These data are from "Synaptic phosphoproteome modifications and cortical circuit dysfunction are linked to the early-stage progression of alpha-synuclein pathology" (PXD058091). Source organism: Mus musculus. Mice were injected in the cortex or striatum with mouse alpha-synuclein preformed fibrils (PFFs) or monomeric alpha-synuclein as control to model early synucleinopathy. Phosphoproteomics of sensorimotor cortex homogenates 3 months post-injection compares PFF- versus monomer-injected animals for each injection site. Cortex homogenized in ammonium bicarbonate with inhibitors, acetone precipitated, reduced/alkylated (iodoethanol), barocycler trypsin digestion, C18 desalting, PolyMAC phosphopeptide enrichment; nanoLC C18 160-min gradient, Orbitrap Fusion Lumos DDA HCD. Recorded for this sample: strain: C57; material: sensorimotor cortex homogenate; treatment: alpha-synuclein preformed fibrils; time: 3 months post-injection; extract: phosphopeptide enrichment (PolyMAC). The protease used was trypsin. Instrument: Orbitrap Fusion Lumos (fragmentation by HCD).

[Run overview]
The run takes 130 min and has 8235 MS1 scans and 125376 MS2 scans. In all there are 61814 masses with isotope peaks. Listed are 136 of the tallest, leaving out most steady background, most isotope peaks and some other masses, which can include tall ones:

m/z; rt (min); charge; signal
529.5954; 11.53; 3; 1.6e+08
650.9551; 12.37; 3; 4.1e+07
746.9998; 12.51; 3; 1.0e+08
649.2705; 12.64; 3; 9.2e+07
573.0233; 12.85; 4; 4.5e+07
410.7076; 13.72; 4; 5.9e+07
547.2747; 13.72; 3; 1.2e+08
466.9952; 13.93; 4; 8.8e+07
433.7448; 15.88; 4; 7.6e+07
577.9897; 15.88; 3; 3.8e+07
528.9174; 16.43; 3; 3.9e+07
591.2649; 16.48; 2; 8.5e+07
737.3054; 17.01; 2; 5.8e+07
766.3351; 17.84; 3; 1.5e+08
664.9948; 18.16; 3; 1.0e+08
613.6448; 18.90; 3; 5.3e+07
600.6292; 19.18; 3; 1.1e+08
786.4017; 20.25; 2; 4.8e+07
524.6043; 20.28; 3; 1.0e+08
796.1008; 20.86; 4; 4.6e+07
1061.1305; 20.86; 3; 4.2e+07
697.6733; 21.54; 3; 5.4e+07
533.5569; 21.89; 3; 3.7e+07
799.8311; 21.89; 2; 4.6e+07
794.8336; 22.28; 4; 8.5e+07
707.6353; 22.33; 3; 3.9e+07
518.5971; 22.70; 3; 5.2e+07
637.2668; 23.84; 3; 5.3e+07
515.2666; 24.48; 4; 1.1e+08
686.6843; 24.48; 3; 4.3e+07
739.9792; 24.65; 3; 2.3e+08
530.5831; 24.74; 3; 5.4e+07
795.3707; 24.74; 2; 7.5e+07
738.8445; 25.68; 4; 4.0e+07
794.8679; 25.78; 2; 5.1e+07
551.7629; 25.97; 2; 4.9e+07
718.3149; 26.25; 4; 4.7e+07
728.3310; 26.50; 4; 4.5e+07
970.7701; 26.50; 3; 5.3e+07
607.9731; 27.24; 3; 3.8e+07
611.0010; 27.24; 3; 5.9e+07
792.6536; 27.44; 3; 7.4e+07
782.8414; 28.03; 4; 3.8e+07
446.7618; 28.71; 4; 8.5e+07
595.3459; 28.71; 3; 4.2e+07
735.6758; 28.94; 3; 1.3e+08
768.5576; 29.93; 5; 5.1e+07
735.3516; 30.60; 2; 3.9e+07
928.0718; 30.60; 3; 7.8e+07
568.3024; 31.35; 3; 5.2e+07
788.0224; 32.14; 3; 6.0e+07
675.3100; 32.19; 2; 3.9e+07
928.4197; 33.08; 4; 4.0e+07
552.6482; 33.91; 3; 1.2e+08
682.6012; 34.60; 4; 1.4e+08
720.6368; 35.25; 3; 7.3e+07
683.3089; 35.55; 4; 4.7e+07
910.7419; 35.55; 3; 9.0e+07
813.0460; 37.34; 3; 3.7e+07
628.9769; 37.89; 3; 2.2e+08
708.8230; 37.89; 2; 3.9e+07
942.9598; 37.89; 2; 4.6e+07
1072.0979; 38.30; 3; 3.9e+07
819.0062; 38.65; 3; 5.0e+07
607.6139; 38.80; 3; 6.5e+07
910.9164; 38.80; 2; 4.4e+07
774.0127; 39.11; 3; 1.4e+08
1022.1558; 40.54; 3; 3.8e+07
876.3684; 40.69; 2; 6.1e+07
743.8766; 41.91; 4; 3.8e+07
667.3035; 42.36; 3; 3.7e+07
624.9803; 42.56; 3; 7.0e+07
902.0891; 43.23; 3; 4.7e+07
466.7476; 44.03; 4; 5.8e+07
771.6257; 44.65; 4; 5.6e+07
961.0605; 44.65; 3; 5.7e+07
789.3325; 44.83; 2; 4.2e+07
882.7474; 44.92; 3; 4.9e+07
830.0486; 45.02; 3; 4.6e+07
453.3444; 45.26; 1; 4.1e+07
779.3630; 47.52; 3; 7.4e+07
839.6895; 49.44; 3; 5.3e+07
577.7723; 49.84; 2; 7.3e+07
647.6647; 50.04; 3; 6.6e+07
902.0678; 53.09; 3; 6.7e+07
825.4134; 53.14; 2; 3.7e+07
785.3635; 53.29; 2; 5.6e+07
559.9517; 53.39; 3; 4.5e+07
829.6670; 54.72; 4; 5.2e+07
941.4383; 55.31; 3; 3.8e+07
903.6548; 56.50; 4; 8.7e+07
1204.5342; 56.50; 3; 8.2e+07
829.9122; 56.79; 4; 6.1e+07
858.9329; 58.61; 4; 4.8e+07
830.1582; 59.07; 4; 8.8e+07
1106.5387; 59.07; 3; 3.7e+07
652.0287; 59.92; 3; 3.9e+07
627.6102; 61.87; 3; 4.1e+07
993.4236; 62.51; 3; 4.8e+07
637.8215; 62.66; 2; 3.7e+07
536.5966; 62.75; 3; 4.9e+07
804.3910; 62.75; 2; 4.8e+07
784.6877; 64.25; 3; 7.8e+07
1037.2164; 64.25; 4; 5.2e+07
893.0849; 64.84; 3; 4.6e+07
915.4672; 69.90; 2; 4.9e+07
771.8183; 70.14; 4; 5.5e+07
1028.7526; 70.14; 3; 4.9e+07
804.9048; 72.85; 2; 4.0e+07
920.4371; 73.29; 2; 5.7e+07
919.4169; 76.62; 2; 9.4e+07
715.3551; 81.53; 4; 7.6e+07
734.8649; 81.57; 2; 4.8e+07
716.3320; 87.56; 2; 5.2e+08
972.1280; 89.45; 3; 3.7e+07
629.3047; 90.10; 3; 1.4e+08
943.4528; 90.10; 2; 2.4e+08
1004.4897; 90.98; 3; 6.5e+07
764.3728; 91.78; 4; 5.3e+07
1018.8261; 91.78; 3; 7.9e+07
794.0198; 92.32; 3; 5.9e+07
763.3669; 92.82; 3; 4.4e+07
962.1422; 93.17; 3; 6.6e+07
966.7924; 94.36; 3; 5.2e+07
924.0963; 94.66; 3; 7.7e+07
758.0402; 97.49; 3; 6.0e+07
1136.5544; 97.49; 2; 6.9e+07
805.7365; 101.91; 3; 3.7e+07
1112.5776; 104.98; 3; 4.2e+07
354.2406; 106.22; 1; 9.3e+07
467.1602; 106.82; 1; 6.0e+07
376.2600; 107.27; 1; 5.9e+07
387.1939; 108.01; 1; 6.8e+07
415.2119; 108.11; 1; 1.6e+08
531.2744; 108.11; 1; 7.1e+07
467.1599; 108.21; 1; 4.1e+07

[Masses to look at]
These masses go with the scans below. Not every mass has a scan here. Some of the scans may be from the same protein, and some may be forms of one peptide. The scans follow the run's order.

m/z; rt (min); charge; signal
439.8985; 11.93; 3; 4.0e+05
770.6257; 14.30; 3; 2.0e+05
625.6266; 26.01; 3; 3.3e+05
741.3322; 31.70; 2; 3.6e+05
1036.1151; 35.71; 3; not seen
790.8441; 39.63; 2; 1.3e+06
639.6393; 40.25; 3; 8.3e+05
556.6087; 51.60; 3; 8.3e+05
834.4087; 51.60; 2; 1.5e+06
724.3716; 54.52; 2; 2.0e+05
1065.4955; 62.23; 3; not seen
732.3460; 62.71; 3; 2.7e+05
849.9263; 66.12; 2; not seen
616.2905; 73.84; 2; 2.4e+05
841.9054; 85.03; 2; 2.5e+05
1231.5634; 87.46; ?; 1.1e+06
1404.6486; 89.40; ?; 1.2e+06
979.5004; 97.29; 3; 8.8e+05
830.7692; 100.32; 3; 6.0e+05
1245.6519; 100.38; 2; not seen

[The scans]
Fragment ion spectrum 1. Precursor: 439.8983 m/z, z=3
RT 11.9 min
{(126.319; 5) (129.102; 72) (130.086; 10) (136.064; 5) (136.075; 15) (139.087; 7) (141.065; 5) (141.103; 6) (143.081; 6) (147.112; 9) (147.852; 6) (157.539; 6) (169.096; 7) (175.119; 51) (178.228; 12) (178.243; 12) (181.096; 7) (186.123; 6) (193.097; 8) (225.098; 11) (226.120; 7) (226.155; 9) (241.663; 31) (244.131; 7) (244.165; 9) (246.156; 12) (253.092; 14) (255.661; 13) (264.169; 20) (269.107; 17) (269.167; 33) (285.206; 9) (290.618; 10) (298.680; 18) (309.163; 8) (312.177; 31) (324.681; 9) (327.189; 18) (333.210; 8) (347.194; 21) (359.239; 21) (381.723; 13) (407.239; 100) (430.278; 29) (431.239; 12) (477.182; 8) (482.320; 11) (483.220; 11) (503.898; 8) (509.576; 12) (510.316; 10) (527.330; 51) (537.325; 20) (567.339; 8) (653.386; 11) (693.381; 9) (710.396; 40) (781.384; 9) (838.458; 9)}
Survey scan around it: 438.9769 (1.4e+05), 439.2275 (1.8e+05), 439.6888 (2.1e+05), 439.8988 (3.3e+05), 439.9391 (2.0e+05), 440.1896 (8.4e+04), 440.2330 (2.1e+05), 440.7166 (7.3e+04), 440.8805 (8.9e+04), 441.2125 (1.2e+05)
Peak labels: 175.119 [y1 +R], 246.156 [y2 +A], 359.239 [y3 +L], 430.278 [y4 +A], 527.330 [y5 +P], 264.169 [y5(2+)], 285.206 [b2 +RK], 510.316 [b5 +PGA], 255.661 [b5(2+)], 567.339 [b6 +G], 298.680 [y6-98(2+)], 327.189 [y7-98(2+)], 710.396 [y8-98], 838.458 [y10-98], 693.381 [b8-98], 347.194 [b8-98(2+)], 431.239 [b10-98(2+)], 482.320 [a5], 407.239 [precursor-98(3+)], 141.103 [int(PA-28)], 169.096 [int(PA)], 226.120 [int(PGA)], 226.155 [int(KP)]
Call: RKPGAGGS[Phospho]PALAR
Probability: 0.99
From: MAP7 domain-containing protein 1 (Map7d1, A2AJI0)

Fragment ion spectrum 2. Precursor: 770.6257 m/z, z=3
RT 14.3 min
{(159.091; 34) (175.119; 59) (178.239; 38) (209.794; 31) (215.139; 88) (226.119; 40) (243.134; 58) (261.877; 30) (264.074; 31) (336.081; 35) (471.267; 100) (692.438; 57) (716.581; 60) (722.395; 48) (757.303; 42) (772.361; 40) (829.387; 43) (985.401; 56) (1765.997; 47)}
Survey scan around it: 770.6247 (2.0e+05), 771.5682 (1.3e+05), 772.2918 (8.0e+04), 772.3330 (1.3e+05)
Peak labels: 175.119 [y1 +R], 471.267 [y4 +QPA], 772.361 [y7 +DAD], 829.387 [y8 +G], 757.303 [y14(2+)], 243.134 [b2 +IE], 985.401 [y18-98(2+)], 215.139 [a2], 226.119 [int(QP)]
Call: IET[Phospho]DEESC[Carbamidomethyl]DNAHGDADQPAR
Probability: 0.80
Lower-ranked matches: IETDEES[Phospho]C[Carbamidomethyl]DNAHGDADQPAR, probability 0.10
Too few site-determining ions to place the modification firmly.
From: Remodeling and spacing factor 1 (Rsf1, E9PWW9)

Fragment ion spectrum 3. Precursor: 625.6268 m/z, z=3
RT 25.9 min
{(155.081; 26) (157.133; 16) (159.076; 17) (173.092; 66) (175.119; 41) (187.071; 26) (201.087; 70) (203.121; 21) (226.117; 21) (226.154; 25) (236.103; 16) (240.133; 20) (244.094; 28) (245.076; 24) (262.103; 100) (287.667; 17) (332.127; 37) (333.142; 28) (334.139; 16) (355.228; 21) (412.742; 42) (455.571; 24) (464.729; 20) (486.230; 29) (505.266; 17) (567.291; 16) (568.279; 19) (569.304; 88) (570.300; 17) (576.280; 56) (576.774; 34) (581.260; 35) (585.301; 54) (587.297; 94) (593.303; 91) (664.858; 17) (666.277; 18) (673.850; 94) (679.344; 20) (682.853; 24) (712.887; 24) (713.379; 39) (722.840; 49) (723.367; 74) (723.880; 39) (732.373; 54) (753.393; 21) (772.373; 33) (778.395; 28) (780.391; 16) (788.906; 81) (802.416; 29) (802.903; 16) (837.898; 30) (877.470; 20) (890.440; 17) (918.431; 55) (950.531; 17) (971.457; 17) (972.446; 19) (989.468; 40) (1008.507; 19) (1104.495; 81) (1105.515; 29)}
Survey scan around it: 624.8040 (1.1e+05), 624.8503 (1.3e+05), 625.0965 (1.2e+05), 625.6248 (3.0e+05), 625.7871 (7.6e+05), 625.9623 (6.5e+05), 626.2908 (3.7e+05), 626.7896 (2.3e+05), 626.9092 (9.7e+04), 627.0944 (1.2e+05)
Peak labels: 175.119 [y1 +R], 569.304 [y5], 722.840 [y12(2+)], 772.373 [y13(2+) +V], 837.898 [y14(2+) +M], 201.087 [b2 +AE], 332.127 [b3 +M], 673.850 [y12-98(2+)], 788.906 [y14-98(2+)], 173.092 [a2]
Call: AEMVSTNIRHS[Phospho]PPAER
Probability: 0.70
Lower-ranked matches: AEMVS[Phospho]TNIRHSPPAER, probability 0.10; AEMVST[Phospho]NIRHSPPAER, probability 0.10
Too few site-determining ions to place the modification firmly.
From: Calmodulin-binding transcription activator 1 (Camta1, A2A891)
Likely interfering peptide: KQNDVFGEADQ (2+), giving 262.103 [y2], 333.142 [y3], 486.230 [b4], 585.301 [b5], 666.277 [y6], 918.431 [b8], 989.468 [b9], 1104.495 [b10]

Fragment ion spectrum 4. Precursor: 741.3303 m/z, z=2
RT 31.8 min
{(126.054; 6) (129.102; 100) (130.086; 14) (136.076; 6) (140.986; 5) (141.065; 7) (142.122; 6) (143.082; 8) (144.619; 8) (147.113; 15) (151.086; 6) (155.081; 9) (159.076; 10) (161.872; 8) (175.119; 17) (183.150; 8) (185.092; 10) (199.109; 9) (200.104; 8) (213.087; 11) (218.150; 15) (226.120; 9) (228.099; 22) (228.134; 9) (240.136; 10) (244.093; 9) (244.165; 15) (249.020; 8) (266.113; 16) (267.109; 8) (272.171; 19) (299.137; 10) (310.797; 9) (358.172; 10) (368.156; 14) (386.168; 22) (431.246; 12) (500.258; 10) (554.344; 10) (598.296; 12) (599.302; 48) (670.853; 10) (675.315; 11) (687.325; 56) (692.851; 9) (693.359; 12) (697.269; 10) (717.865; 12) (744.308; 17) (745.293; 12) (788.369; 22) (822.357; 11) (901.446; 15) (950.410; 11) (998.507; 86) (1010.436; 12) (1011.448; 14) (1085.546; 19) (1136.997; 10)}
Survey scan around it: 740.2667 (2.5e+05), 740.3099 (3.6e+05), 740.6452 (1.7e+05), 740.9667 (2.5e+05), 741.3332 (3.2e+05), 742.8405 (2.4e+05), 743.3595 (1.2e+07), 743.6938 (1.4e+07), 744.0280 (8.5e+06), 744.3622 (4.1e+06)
Peak labels: 175.119 [y1 +R], 272.171 [y2 +P], 687.325 [y6], 788.369 [y7 +T], 901.446 [y8 +L], 998.507 [y9 +P], 1085.546 [y10 +S], 159.076 [b2 +SA], 141.065 [b2-18], 228.099 [b3-98], 299.137 [b4-98], 386.168 [b5-98]
Call: SAS[Phospho]ASPLTPC[Carbamidomethyl]SAPR
Probability: 0.75
Lower-ranked matches: S[Phospho]ASASPLTPC[Carbamidomethyl]SAPR, probability 0.10; SASAS[Phospho]PLTPC[Carbamidomethyl]SAPR, probability 0.10
Too few site-determining ions to place the modification firmly.
From: MAP7 domain-containing protein 1 (Map7d1, A2AJI0)

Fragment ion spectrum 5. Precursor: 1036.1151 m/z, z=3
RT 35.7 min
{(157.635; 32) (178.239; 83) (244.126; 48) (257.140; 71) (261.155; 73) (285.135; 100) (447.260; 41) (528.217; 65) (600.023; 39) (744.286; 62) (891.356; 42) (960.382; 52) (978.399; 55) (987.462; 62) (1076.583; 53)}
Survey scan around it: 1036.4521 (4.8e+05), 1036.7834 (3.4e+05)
Peak labels: 261.155 [y2 +NK], 447.260 [y4 +SV], 285.135 [b2 +HF], 528.217 [b4 +QD], 744.286 [b6 +SE], 891.356 [b7 +F], 978.399 [b8 +S], 244.126 [y2-17], 960.382 [b8-18], 257.140 [a2]
Call: HFQDSEFSSSQGEDENVAKTS[Phospho]PTASVNK
Probability: 0.35
Lower-ranked matches: HFQDSEFSSS[Phospho]QGEDENVAKTSPTASVNK, probability 0.15; HFQDSEFSS[Phospho]SQGEDENVAKTSPTASVNK, probability 0.15; HFQDSEFSSSQGEDENVAKT[Phospho]SPTASVNK, probability 0.10
Too few site-determining ions to place the modification firmly.
From: Soluble lamin-associated protein of 75 kDa (Fam169a, Q5XG69), if the peptide is right

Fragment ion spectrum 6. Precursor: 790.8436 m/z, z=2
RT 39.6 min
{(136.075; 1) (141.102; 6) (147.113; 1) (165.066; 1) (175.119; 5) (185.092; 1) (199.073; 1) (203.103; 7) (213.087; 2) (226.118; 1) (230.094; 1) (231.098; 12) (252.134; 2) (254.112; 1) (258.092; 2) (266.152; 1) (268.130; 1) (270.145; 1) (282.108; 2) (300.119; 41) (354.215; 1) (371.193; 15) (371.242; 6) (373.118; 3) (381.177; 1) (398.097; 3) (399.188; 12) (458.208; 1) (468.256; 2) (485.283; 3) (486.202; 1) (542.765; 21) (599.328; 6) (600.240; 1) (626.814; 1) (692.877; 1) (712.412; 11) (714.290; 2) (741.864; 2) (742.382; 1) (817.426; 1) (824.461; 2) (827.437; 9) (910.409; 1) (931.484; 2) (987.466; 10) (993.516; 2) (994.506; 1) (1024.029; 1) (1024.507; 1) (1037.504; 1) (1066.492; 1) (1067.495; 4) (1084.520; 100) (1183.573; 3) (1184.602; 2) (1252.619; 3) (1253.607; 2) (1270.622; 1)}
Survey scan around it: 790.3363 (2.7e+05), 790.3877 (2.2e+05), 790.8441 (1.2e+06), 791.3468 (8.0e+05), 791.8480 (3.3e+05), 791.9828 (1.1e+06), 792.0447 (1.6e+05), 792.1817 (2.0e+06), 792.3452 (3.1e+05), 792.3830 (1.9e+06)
Peak labels: 175.119 [y1 +R], 371.242 [y3 +PV], 485.283 [y4 +N], 599.328 [y5 +N], 712.412 [y6 +I], 827.437 [y7 +D], 987.466 [y8 +C[Carbamidomethyl]], 1084.520 [y9 +P], 542.765 [y9(2+)], 231.098 [b2 +TE], 398.097 [b3 +S[Phospho]], 354.215 [y3-17], 468.256 [y4-17], 1067.495 [y9-17], 1252.619 [y11-98], 626.814 [y11-98(2+)], 213.087 [b2-18], 300.119 [b3-98], 399.188 [b4-98], 203.103 [a2], 741.864 [precursor-98(2+)], 230.094 [int(PC[Carbamidomethyl]-28)], 258.092 [int(PC[Carbamidomethyl])], 373.118 [int(PC[Carbamidomethyl]D)], 486.202 [int(PC[Carbamidomethyl]DI)], 714.290 [int(PC[Carbamidomethyl]DINN)]
Call: TES[Phospho]VPC[Carbamidomethyl]DINNPVR
Probability: 0.95
From: Kinase suppressor of Ras 2 (Ksr2, Q3UVC0)

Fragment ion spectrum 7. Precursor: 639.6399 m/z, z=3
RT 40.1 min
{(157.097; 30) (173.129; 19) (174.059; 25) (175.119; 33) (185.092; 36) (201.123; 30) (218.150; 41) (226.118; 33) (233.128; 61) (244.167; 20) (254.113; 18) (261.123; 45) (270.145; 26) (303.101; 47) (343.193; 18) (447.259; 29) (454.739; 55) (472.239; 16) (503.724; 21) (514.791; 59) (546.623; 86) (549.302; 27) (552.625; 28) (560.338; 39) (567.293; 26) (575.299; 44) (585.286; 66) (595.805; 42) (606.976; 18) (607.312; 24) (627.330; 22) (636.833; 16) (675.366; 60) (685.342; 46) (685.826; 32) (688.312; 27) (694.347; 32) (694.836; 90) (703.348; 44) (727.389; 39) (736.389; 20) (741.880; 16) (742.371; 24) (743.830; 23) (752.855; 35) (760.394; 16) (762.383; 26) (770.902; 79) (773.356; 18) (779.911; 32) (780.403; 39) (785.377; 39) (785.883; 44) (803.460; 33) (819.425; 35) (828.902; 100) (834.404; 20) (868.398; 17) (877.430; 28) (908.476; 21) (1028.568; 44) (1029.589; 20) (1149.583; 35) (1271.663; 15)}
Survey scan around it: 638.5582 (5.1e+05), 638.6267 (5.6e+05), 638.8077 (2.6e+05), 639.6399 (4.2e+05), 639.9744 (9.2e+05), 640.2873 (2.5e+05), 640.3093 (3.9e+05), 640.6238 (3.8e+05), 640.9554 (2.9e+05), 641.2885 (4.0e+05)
Peak labels: 218.150 [y2 +AK], 447.259 [y4 +TQ], 560.338 [y5 +L], 675.366 [y6 +D], 803.460 [y7 +K], 1028.568 [y9 +PQ], 514.791 [y9(2+)], 785.377 [y14(2+)], 828.902 [y15(2+) +S], 877.430 [y16(2+) +P], 585.286 [y16(3+)], 261.123 [b2 +YP], 201.123 [y2-17], 549.302 [y10-98(2+)], 1271.663 [y12-98], 736.389 [y14-98(2+)], 779.911 [y15-98(2+)], 233.128 [a2], 606.976 [precursor-98(3+)], 472.239 [int(PSSIS)], 607.312 [precursor-98(3+)+i], 785.883 [y14(2+)+i]
Call: YPSSISSS[Phospho]PQKDLTQAK
Probability: 0.95
From: Ubiquitin-associated protein 2-like (Ubap2l, Q80X50)

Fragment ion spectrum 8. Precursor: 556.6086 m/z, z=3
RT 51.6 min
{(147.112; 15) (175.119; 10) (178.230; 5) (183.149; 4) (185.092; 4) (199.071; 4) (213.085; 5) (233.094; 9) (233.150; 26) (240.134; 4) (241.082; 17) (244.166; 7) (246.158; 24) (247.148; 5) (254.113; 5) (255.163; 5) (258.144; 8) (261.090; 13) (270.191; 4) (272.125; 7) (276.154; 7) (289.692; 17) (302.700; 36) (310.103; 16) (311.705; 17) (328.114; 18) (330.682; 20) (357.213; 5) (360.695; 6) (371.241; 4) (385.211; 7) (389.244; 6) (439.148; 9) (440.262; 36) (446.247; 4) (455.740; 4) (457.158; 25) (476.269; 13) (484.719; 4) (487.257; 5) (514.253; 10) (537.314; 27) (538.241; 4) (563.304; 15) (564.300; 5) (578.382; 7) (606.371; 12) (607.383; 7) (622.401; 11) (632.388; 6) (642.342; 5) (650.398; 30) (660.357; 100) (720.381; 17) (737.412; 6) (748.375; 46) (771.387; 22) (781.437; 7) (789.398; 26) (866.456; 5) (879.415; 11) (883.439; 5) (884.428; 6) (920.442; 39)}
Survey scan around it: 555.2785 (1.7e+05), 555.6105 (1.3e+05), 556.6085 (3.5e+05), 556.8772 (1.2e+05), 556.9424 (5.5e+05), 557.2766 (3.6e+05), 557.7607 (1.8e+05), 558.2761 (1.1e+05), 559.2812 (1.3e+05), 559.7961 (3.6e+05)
Peak labels: 147.112 [y1 +K], 276.154 [y2 +E], 389.244 [y3 +I], 476.269 [y4 +S], 563.304 [y5 +S], 660.357 [y6 +P], 330.682 [y6(2+)], 789.398 [y7 +E], 920.442 [y8 +M], 270.191 [b2 +RI], 371.241 [b3 +T], 538.241 [b4 +S[Phospho]], 748.375 [b6 +PL], 879.415 [b7 +M], 258.144 [y2-18], 642.342 [y6-18], 771.387 [y7-18], 440.262 [b4-98], 537.314 [b5-98], 650.398 [b6-98], 781.437 [b7-98], 455.740 [b8-98(2+)], 720.381 [a6], 185.092 [int(PS)], 233.094 [int(ME-28)], 254.113 [int(PSS-18)], 261.090 [int(ME)], 272.125 [int(PSS)], 385.211 [int(PSSI)], 514.253 [int(PSSIE)]
Call: RITS[Phospho]PLMEPSSIEK
Probability: 0.90
Lower-ranked matches: RIT[Phospho]SPLMEPSSIEK, probability 0.05
Too few site-determining ions to place the modification firmly.
From: Proteasome subunit alpha type-5 (Psma5, Q9Z2U1)

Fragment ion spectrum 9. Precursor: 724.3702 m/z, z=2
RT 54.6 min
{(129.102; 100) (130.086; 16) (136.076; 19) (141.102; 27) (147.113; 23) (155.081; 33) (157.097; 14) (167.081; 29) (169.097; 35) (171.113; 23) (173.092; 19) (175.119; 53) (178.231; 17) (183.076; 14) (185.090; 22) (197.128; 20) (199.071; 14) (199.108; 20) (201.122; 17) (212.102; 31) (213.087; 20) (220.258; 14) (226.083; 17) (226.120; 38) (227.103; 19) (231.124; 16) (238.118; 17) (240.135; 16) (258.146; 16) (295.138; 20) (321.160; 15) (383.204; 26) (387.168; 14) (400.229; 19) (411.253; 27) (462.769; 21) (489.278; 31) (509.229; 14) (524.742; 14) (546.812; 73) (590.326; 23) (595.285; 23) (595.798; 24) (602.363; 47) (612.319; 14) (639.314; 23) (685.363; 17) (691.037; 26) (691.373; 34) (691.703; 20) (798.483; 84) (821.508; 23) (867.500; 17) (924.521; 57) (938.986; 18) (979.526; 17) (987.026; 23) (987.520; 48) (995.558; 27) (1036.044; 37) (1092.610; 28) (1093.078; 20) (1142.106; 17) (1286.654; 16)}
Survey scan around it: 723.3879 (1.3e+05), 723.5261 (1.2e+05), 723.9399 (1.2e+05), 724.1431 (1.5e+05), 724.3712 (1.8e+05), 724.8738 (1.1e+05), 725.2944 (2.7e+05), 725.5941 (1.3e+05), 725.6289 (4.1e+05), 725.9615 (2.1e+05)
Peak labels: 175.119 [y1 +R], 489.278 [y5], 602.363 [y6 +L], 798.483 [y8 +PV], 595.798 [y12(2+)], 639.314 [y13(2+) +S], 171.113 [b2 +LG], 258.146 [b3 +S], 867.500 [y9-98], 924.521 [y10-98], 462.769 [y10-98(2+)], 995.558 [y11-98], 1092.610 [y12-98], 546.812 [y12-98(2+)], 590.326 [y13-98(2+)], 240.135 [b3-18], 226.120 [int(PAG)]
Call: LGSPAGS[Phospho]PVLGISGR
Probability: 0.99
From: Diacylglycerol kinase theta (Dgkq, Q6P5E8)

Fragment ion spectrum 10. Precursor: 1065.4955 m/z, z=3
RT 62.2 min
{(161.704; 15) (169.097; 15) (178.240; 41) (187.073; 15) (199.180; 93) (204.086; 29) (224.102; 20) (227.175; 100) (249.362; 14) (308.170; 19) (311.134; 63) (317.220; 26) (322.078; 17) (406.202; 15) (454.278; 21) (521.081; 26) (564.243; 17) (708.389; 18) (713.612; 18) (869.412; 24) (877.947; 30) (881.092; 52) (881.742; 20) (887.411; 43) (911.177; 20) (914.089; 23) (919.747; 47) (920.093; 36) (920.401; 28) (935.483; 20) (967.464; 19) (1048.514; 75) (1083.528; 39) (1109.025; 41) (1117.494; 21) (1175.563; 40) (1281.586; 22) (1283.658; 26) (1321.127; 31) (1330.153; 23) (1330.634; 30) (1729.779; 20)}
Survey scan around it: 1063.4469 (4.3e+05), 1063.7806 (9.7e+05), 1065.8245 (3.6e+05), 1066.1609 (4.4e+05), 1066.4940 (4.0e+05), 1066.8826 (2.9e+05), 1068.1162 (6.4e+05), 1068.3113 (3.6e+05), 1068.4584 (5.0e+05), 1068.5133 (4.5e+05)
Peak labels: 317.220 [y3 +GLK], 454.278 [y4 +H], 1283.658 [y12], 877.947 [y16(2+)], 935.483 [y17(2+) +D], 1048.514 [y19(2+) +PE], 227.175 [b2 +LL], 199.180 [a2], 308.170 [int(HGL)]
Call: LLLPGSS[Phospho]PSS[Phospho]PEDEVKDREGEVTASHGLK
Probability: 0.35
Lower-ranked matches: LLLPGS[Phospho]S[Phospho]PSSPEDEVKDREGEVTASHGLK, probability 0.15; LLLPGS[Phospho]SPSS[Phospho]PEDEVKDREGEVTASHGLK, probability 0.10; LLLPGSSPS[Phospho]S[Phospho]PEDEVKDREGEVTASHGLK, probability 0.10
Too few site-determining ions to place the modification firmly.
From: Protein furry homolog (Fry, E9Q8I9), if the peptide is right

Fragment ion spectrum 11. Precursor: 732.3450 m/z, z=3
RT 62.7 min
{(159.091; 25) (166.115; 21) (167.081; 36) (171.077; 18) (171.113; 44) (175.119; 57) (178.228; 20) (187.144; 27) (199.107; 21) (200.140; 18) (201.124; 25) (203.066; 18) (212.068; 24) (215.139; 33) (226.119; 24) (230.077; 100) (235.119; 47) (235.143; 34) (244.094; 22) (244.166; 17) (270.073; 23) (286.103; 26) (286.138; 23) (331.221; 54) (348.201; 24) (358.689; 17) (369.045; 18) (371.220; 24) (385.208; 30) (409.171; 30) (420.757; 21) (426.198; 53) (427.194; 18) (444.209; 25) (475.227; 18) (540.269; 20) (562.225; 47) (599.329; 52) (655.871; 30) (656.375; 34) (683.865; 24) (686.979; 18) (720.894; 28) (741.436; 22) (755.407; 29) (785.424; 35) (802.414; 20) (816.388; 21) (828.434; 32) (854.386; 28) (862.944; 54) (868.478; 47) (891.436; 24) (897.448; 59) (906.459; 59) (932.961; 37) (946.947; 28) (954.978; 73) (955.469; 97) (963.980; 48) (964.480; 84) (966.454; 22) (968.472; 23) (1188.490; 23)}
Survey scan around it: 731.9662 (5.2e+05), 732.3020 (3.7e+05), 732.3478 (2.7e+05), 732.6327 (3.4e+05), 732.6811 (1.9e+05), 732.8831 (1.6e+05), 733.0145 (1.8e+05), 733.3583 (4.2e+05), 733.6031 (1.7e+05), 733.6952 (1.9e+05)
Peak labels: 175.119 [y1 +R], 331.221 [y2 +R], 166.115 [y2(2+)], 741.436 [y6], 371.220 [y6(2+)], 420.757 [y7(2+) +V], 599.329 [y10(2+) +EVE], 655.871 [y11(2+) +I], 828.434 [y14(2+) +SEE], 171.113 [b2 +AV], 286.138 [b3 +D], 862.944 [y15-98(2+)], 906.459 [y16-98(2+)], 946.947 [y16-17(2+)], 963.980 [y17-98(2+)], 656.375 [y11(2+)+i], 964.480 [y17-98(2+)+i]
Call: AVDSS[Phospho]SEEIEVEVPVVDRR
Probability: 0.90
Lower-ranked matches: AVDSSS[Phospho]EEIEVEVPVVDRR, probability 0.05
Too few site-determining ions to place the modification firmly.
From: Soluble lamin-associated protein of 75 kDa (Fam169a, Q5XG69)

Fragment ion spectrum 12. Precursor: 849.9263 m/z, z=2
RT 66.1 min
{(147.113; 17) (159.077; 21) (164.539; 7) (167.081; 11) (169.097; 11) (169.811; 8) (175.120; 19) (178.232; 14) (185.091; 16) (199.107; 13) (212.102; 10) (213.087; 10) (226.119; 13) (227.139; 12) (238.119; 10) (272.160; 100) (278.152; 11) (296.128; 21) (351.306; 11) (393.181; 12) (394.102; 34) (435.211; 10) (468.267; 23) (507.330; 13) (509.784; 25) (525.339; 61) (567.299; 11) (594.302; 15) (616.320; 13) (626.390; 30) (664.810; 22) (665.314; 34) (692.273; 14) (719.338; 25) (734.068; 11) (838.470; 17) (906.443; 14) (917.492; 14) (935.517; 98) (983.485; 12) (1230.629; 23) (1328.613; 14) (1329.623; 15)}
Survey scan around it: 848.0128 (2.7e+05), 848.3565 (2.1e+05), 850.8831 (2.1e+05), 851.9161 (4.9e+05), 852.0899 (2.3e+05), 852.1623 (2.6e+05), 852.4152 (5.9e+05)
Peak labels: 147.113 [y1 +K], 525.339 [y5], 626.390 [y6 +T], 838.470 [y8 +PD], 935.517 [y9 +P], 468.267 [y9(2+)], 1328.613 [y12 +PDT[Phospho]], 664.810 [y12(2+)], 159.077 [b2 +SA], 272.160 [b3 +L], 509.784 [y10-98(2+)], 567.299 [y11-98(2+)], 1230.629 [y12-98], 169.097 [int(PA)], 185.091 [int(PD-28)], 199.107 [int(TP)], 213.087 [int(PD)], 394.102 [int(PDT[Phospho])], 665.314 [y12(2+)+i], 1329.623 [y12+i]
Call: SALVPDT[Phospho]PPDTPPALK
Probability: 0.99
From: MAP7 domain-containing protein 1 (Map7d1, A2AJI0)

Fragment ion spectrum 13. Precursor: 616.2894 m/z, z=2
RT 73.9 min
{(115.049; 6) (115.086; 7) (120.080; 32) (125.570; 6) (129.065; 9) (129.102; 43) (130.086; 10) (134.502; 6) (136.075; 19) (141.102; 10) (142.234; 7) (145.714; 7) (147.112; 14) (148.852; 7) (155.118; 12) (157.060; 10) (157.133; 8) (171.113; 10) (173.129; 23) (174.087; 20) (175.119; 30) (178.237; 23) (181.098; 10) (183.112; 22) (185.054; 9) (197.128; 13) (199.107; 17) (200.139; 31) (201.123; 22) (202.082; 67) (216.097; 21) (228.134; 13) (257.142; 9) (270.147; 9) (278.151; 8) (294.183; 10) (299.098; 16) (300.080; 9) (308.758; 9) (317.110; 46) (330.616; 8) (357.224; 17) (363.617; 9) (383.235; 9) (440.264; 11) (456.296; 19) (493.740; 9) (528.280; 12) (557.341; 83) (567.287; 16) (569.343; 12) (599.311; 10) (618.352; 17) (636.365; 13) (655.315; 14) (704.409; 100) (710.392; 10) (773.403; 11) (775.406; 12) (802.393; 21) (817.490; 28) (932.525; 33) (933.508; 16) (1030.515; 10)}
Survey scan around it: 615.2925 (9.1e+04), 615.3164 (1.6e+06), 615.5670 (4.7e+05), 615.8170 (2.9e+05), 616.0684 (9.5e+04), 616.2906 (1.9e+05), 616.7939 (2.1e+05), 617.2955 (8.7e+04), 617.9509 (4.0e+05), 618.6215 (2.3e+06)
Peak labels: 175.119 [y1 +R], 655.315 [y5], 802.393 [y6 +F], 1030.515 [y8 +DL], 202.082 [b2 +NS], 317.110 [b3 +D], 357.224 [y3-98], 456.296 [y4-98], 557.341 [y5-98], 704.409 [y6-98], 817.490 [y7-98], 932.525 [y8-98], 185.054 [b2-17], 299.098 [b3-18], 300.080 [b3-17], 174.087 [a2], 173.129 [int(TV-28)], 183.112 [int(TV-18)], 201.123 [int(TV)], 120.080 [immonium F]
Call: NSDLFTVLS[Phospho]R
Probability: 0.85
From: Protein furry homolog (Fry, E9Q8I9)

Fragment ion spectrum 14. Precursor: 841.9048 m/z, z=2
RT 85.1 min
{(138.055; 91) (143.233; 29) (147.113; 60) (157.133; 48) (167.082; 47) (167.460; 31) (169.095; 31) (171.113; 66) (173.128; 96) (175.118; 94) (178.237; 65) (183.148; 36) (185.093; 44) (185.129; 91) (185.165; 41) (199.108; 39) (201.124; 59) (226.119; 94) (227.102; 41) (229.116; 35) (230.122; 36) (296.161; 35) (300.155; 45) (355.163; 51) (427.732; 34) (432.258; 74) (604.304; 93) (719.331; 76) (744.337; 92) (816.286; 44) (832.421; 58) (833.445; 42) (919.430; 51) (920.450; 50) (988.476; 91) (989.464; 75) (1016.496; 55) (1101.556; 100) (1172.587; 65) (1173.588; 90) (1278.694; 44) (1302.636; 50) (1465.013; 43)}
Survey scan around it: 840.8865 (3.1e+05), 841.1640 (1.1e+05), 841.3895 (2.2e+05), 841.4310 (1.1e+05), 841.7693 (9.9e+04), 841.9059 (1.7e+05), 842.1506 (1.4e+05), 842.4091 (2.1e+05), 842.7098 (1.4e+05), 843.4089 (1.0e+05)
Peak labels: 175.118 [y1 +R], 432.258 [y4 +LSG], 604.304 [y6 +GD], 719.331 [y7 +D], 832.421 [y8 +L], 919.430 [y9 +S], 185.129 [b2 +LA], 988.476 [y10-98], 1101.556 [y11-98], 1172.587 [y12-98], 157.133 [a2], 300.155 [int(AVE)], 1173.588 [y12-98+i]
Call: LAVEALS[Phospho]SLDGDLSGR
Probability: 0.65
Lower-ranked matches: LAVEALSS[Phospho]LDGDLSGR, probability 0.35
Too few site-determining ions to place the modification firmly.
From: Creatine kinase B-type (Ckb, Q04447)

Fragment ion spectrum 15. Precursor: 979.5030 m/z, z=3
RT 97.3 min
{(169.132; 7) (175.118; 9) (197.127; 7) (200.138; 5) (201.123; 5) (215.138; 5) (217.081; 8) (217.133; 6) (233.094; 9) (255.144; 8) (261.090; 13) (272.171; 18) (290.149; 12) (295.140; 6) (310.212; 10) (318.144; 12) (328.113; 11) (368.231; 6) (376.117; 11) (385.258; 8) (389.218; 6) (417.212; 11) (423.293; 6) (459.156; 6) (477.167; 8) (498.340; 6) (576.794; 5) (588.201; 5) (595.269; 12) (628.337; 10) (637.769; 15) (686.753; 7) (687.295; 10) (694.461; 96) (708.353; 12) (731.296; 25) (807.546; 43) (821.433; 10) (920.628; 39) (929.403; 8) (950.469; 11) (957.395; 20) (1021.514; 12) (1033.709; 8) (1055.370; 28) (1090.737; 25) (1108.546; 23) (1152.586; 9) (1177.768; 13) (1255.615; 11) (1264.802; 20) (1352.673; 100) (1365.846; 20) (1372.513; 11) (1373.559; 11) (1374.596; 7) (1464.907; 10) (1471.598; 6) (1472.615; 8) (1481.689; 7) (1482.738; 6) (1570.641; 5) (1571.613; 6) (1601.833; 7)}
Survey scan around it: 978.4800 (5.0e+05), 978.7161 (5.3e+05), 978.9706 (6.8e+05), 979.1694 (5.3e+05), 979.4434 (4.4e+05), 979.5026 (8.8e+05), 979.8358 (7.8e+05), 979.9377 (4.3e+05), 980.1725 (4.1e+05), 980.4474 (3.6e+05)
Peak labels: 175.118 [y1 +R], 272.171 [y2 +P], 385.258 [y3 +L], 498.340 [y4 +L], 694.461 [y6 +PV], 807.546 [y7 +L], 920.628 [y8 +L], 1033.709 [y9 +L], 1090.737 [y10 +G], 1177.768 [y11 +S], 1264.802 [y12 +S], 1365.846 [y13 +T], 1464.907 [y14 +V], 1055.370 [b9], 1372.513 [b12 +PGY], 686.753 [b12(2+)], 1570.641 [b14 +VV], 255.144 [y2-17], 368.231 [y3-17], 731.296 [b7-98], 957.395 [b9-98], 637.769 [b12-98(2+)], 687.295 [b13-98(2+)], 169.132 [int(PV-28)], 197.127 [int(PV)], 201.123 [int(VT)], 217.081 [int(SE)], 310.212 [int(LPV)], 318.144 [int(PGY)], 417.212 [int(PGYV)]
Call: SDSRSES[Phospho]PEPGYVVTSSGLLLPVLLPR as its M+1 isotope
Probability: 0.60
Lower-ranked matches: SDSRS[Phospho]ESPEPGYVVTSSGLLLPVLLPR as its M+1 isotope, probability 0.15; SDS[Phospho]RSESPEPGYVVTSSGLLLPVLLPR as its M+1 isotope, probability 0.15; S[Phospho]DSRSESPEPGYVVTSSGLLLPVLLPR as its M+1 isotope, probability 0.10
Too few site-determining ions to place the modification firmly.
From: Alsin (Als2, Q920R0)

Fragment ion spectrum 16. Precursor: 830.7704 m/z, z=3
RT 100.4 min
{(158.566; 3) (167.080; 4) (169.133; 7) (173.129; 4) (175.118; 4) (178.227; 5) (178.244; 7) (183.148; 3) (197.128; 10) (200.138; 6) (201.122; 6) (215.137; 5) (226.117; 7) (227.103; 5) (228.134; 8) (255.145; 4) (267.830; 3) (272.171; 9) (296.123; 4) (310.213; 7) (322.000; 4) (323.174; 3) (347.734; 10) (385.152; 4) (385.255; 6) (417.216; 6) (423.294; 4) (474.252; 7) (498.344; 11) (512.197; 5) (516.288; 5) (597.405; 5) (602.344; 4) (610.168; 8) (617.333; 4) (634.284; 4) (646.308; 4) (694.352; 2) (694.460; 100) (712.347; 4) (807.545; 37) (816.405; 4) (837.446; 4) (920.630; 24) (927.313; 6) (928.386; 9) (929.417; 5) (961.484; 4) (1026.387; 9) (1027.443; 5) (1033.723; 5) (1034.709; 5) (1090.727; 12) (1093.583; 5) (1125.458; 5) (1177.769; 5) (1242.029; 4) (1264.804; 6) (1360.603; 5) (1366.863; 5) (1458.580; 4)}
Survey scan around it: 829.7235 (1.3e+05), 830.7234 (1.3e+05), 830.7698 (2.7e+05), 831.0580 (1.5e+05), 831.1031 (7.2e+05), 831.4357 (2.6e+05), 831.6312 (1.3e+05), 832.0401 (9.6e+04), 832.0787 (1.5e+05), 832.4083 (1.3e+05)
Peak labels: 175.118 [y1 +R], 272.171 [y2 +P], 385.255 [y3 +L], 498.344 [y4 +L], 597.405 [y5 +V], 694.460 [y6 +P], 347.734 [y6(2+)], 807.545 [y7 +L], 920.630 [y8 +L], 1033.723 [y9 +L], 1090.727 [y10 +G], 1177.769 [y11 +S], 1264.804 [y12 +S], 610.168 [b5], 927.313 [b8 +PGY], 1026.387 [b9 +V], 1125.458 [b10 +V], 255.145 [y2-17], 512.197 [b5-98], 169.133 [int(PV-28)], 173.129 [int(VT-28)], 197.128 [int(PV)], 201.122 [int(VT)], 227.103 [int(PE)], 310.213 [int(LPV)], 417.216 [int(PGYV)], 423.294 [int(LLPV)], 617.333 [int(PGYVVT)]
Call: SES[Phospho]PEPGYVVTSSGLLLPVLLPR
Probability: 0.60
Lower-ranked matches: S[Phospho]ESPEPGYVVTSSGLLLPVLLPR, probability 0.25; SESPEPGY[Phospho]VVTSSGLLLPVLLPR, probability 0.15
Too few site-determining ions to place the modification firmly.
From: Alsin (Als2, Q920R0)

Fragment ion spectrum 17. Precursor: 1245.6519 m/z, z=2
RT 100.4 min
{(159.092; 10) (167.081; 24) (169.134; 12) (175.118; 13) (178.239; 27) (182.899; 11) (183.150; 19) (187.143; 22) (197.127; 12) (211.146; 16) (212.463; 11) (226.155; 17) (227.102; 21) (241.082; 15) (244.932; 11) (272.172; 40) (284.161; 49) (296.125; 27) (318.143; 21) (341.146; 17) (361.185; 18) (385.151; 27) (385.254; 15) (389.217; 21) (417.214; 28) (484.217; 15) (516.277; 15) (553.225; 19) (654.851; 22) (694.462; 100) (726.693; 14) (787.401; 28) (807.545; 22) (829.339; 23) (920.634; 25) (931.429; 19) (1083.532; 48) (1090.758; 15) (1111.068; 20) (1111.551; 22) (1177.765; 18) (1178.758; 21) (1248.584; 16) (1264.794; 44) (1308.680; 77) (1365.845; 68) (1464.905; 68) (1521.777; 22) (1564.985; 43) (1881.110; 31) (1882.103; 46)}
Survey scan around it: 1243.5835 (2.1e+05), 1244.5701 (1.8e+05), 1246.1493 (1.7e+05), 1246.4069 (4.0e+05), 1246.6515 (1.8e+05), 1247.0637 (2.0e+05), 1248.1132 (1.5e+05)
Peak labels: 175.118 [y1 +R], 272.172 [y2 +P], 385.254 [y3 +L], 694.462 [y6 +PVL], 807.545 [y7 +L], 920.634 [y8 +L], 1177.765 [y11 +SGL], 1264.794 [y12 +S], 1365.845 [y13 +T], 1464.905 [y14 +V], 1881.110 [y18], 829.339 [b8-98], 318.143 [int(PGY)], 417.214 [int(PGYV)], 1882.103 [y18+i]
Call: S[Phospho]ESPEPGYVVTSSGLLLPVLLPR
Probability: 0.50
Lower-ranked matches: SES[Phospho]PEPGYVVTSSGLLLPVLLPR, probability 0.45
Too few site-determining ions to place the modification firmly.
From: Alsin (Als2, Q920R0)

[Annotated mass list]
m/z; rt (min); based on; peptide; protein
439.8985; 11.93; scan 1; RKPGAGGS[Phospho]PALAR; Map7d1
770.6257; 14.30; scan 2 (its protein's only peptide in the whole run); IET[Phospho]DEESC[Carbamidomethyl]DNAHGDADQPAR (site uncertain); Rsf1 (rests on one peptide)
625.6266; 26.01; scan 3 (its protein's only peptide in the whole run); AEMVSTNIRHS[Phospho]PPAER (site uncertain); Camta1 (rests on one peptide)
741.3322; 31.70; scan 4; SAS[Phospho]ASPLTPC[Carbamidomethyl]SAPR (site uncertain); Map7d1
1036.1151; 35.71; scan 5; HFQDSEFSSSQGEDENVAKTS[Phospho]PTASVNK (only a guess); Fam169a, if the peptide is right
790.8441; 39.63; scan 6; TES[Phospho]VPC[Carbamidomethyl]DINNPVR; Ksr2
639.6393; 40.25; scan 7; YPSSISSS[Phospho]PQKDLTQAK; Ubap2l
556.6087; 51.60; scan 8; RITS[Phospho]PLMEPSSIEK (site uncertain); Psma5
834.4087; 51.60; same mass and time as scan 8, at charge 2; RITS[Phospho]PLMEPSSIEK (site uncertain); Psma5
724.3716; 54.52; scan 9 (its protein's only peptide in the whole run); LGSPAGS[Phospho]PVLGISGR; Dgkq (rests on one peptide)
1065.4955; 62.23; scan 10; LLLPGSS[Phospho]PSS[Phospho]PEDEVKDREGEVTASHGLK (only a guess); Fry, if the peptide is right
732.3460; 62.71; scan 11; AVDSS[Phospho]SEEIEVEVPVVDRR (site uncertain); Fam169a
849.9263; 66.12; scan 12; SALVPDT[Phospho]PPDTPPALK; Map7d1
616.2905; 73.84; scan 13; NSDLFTVLS[Phospho]R; Fry
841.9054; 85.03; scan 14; LAVEALS[Phospho]SLDGDLSGR (site uncertain); Ckb
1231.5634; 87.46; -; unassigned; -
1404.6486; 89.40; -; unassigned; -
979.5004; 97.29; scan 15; SDSRSES[Phospho]PEPGYVVTSSGLLLPVLLPR as its M+1 isotope (site uncertain); Als2
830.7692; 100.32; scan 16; SES[Phospho]PEPGYVVTSSGLLLPVLLPR (site uncertain); Als2
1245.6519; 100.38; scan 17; S[Phospho]ESPEPGYVVTSSGLLLPVLLPR (site uncertain); Als2

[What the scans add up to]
- Scans 1, 4 and 12: 3 peptides of MAP7 domain-containing protein 1 (Map7d1, A2AJI0). These scans cover residues 43-58, 366-379 and 394-406 of its 846 residues.
- Scans 15, 16 and 17: 2 peptides of Alsin (Als2, Q920R0). These scans cover residues 1452-1478 of its 1651 residues.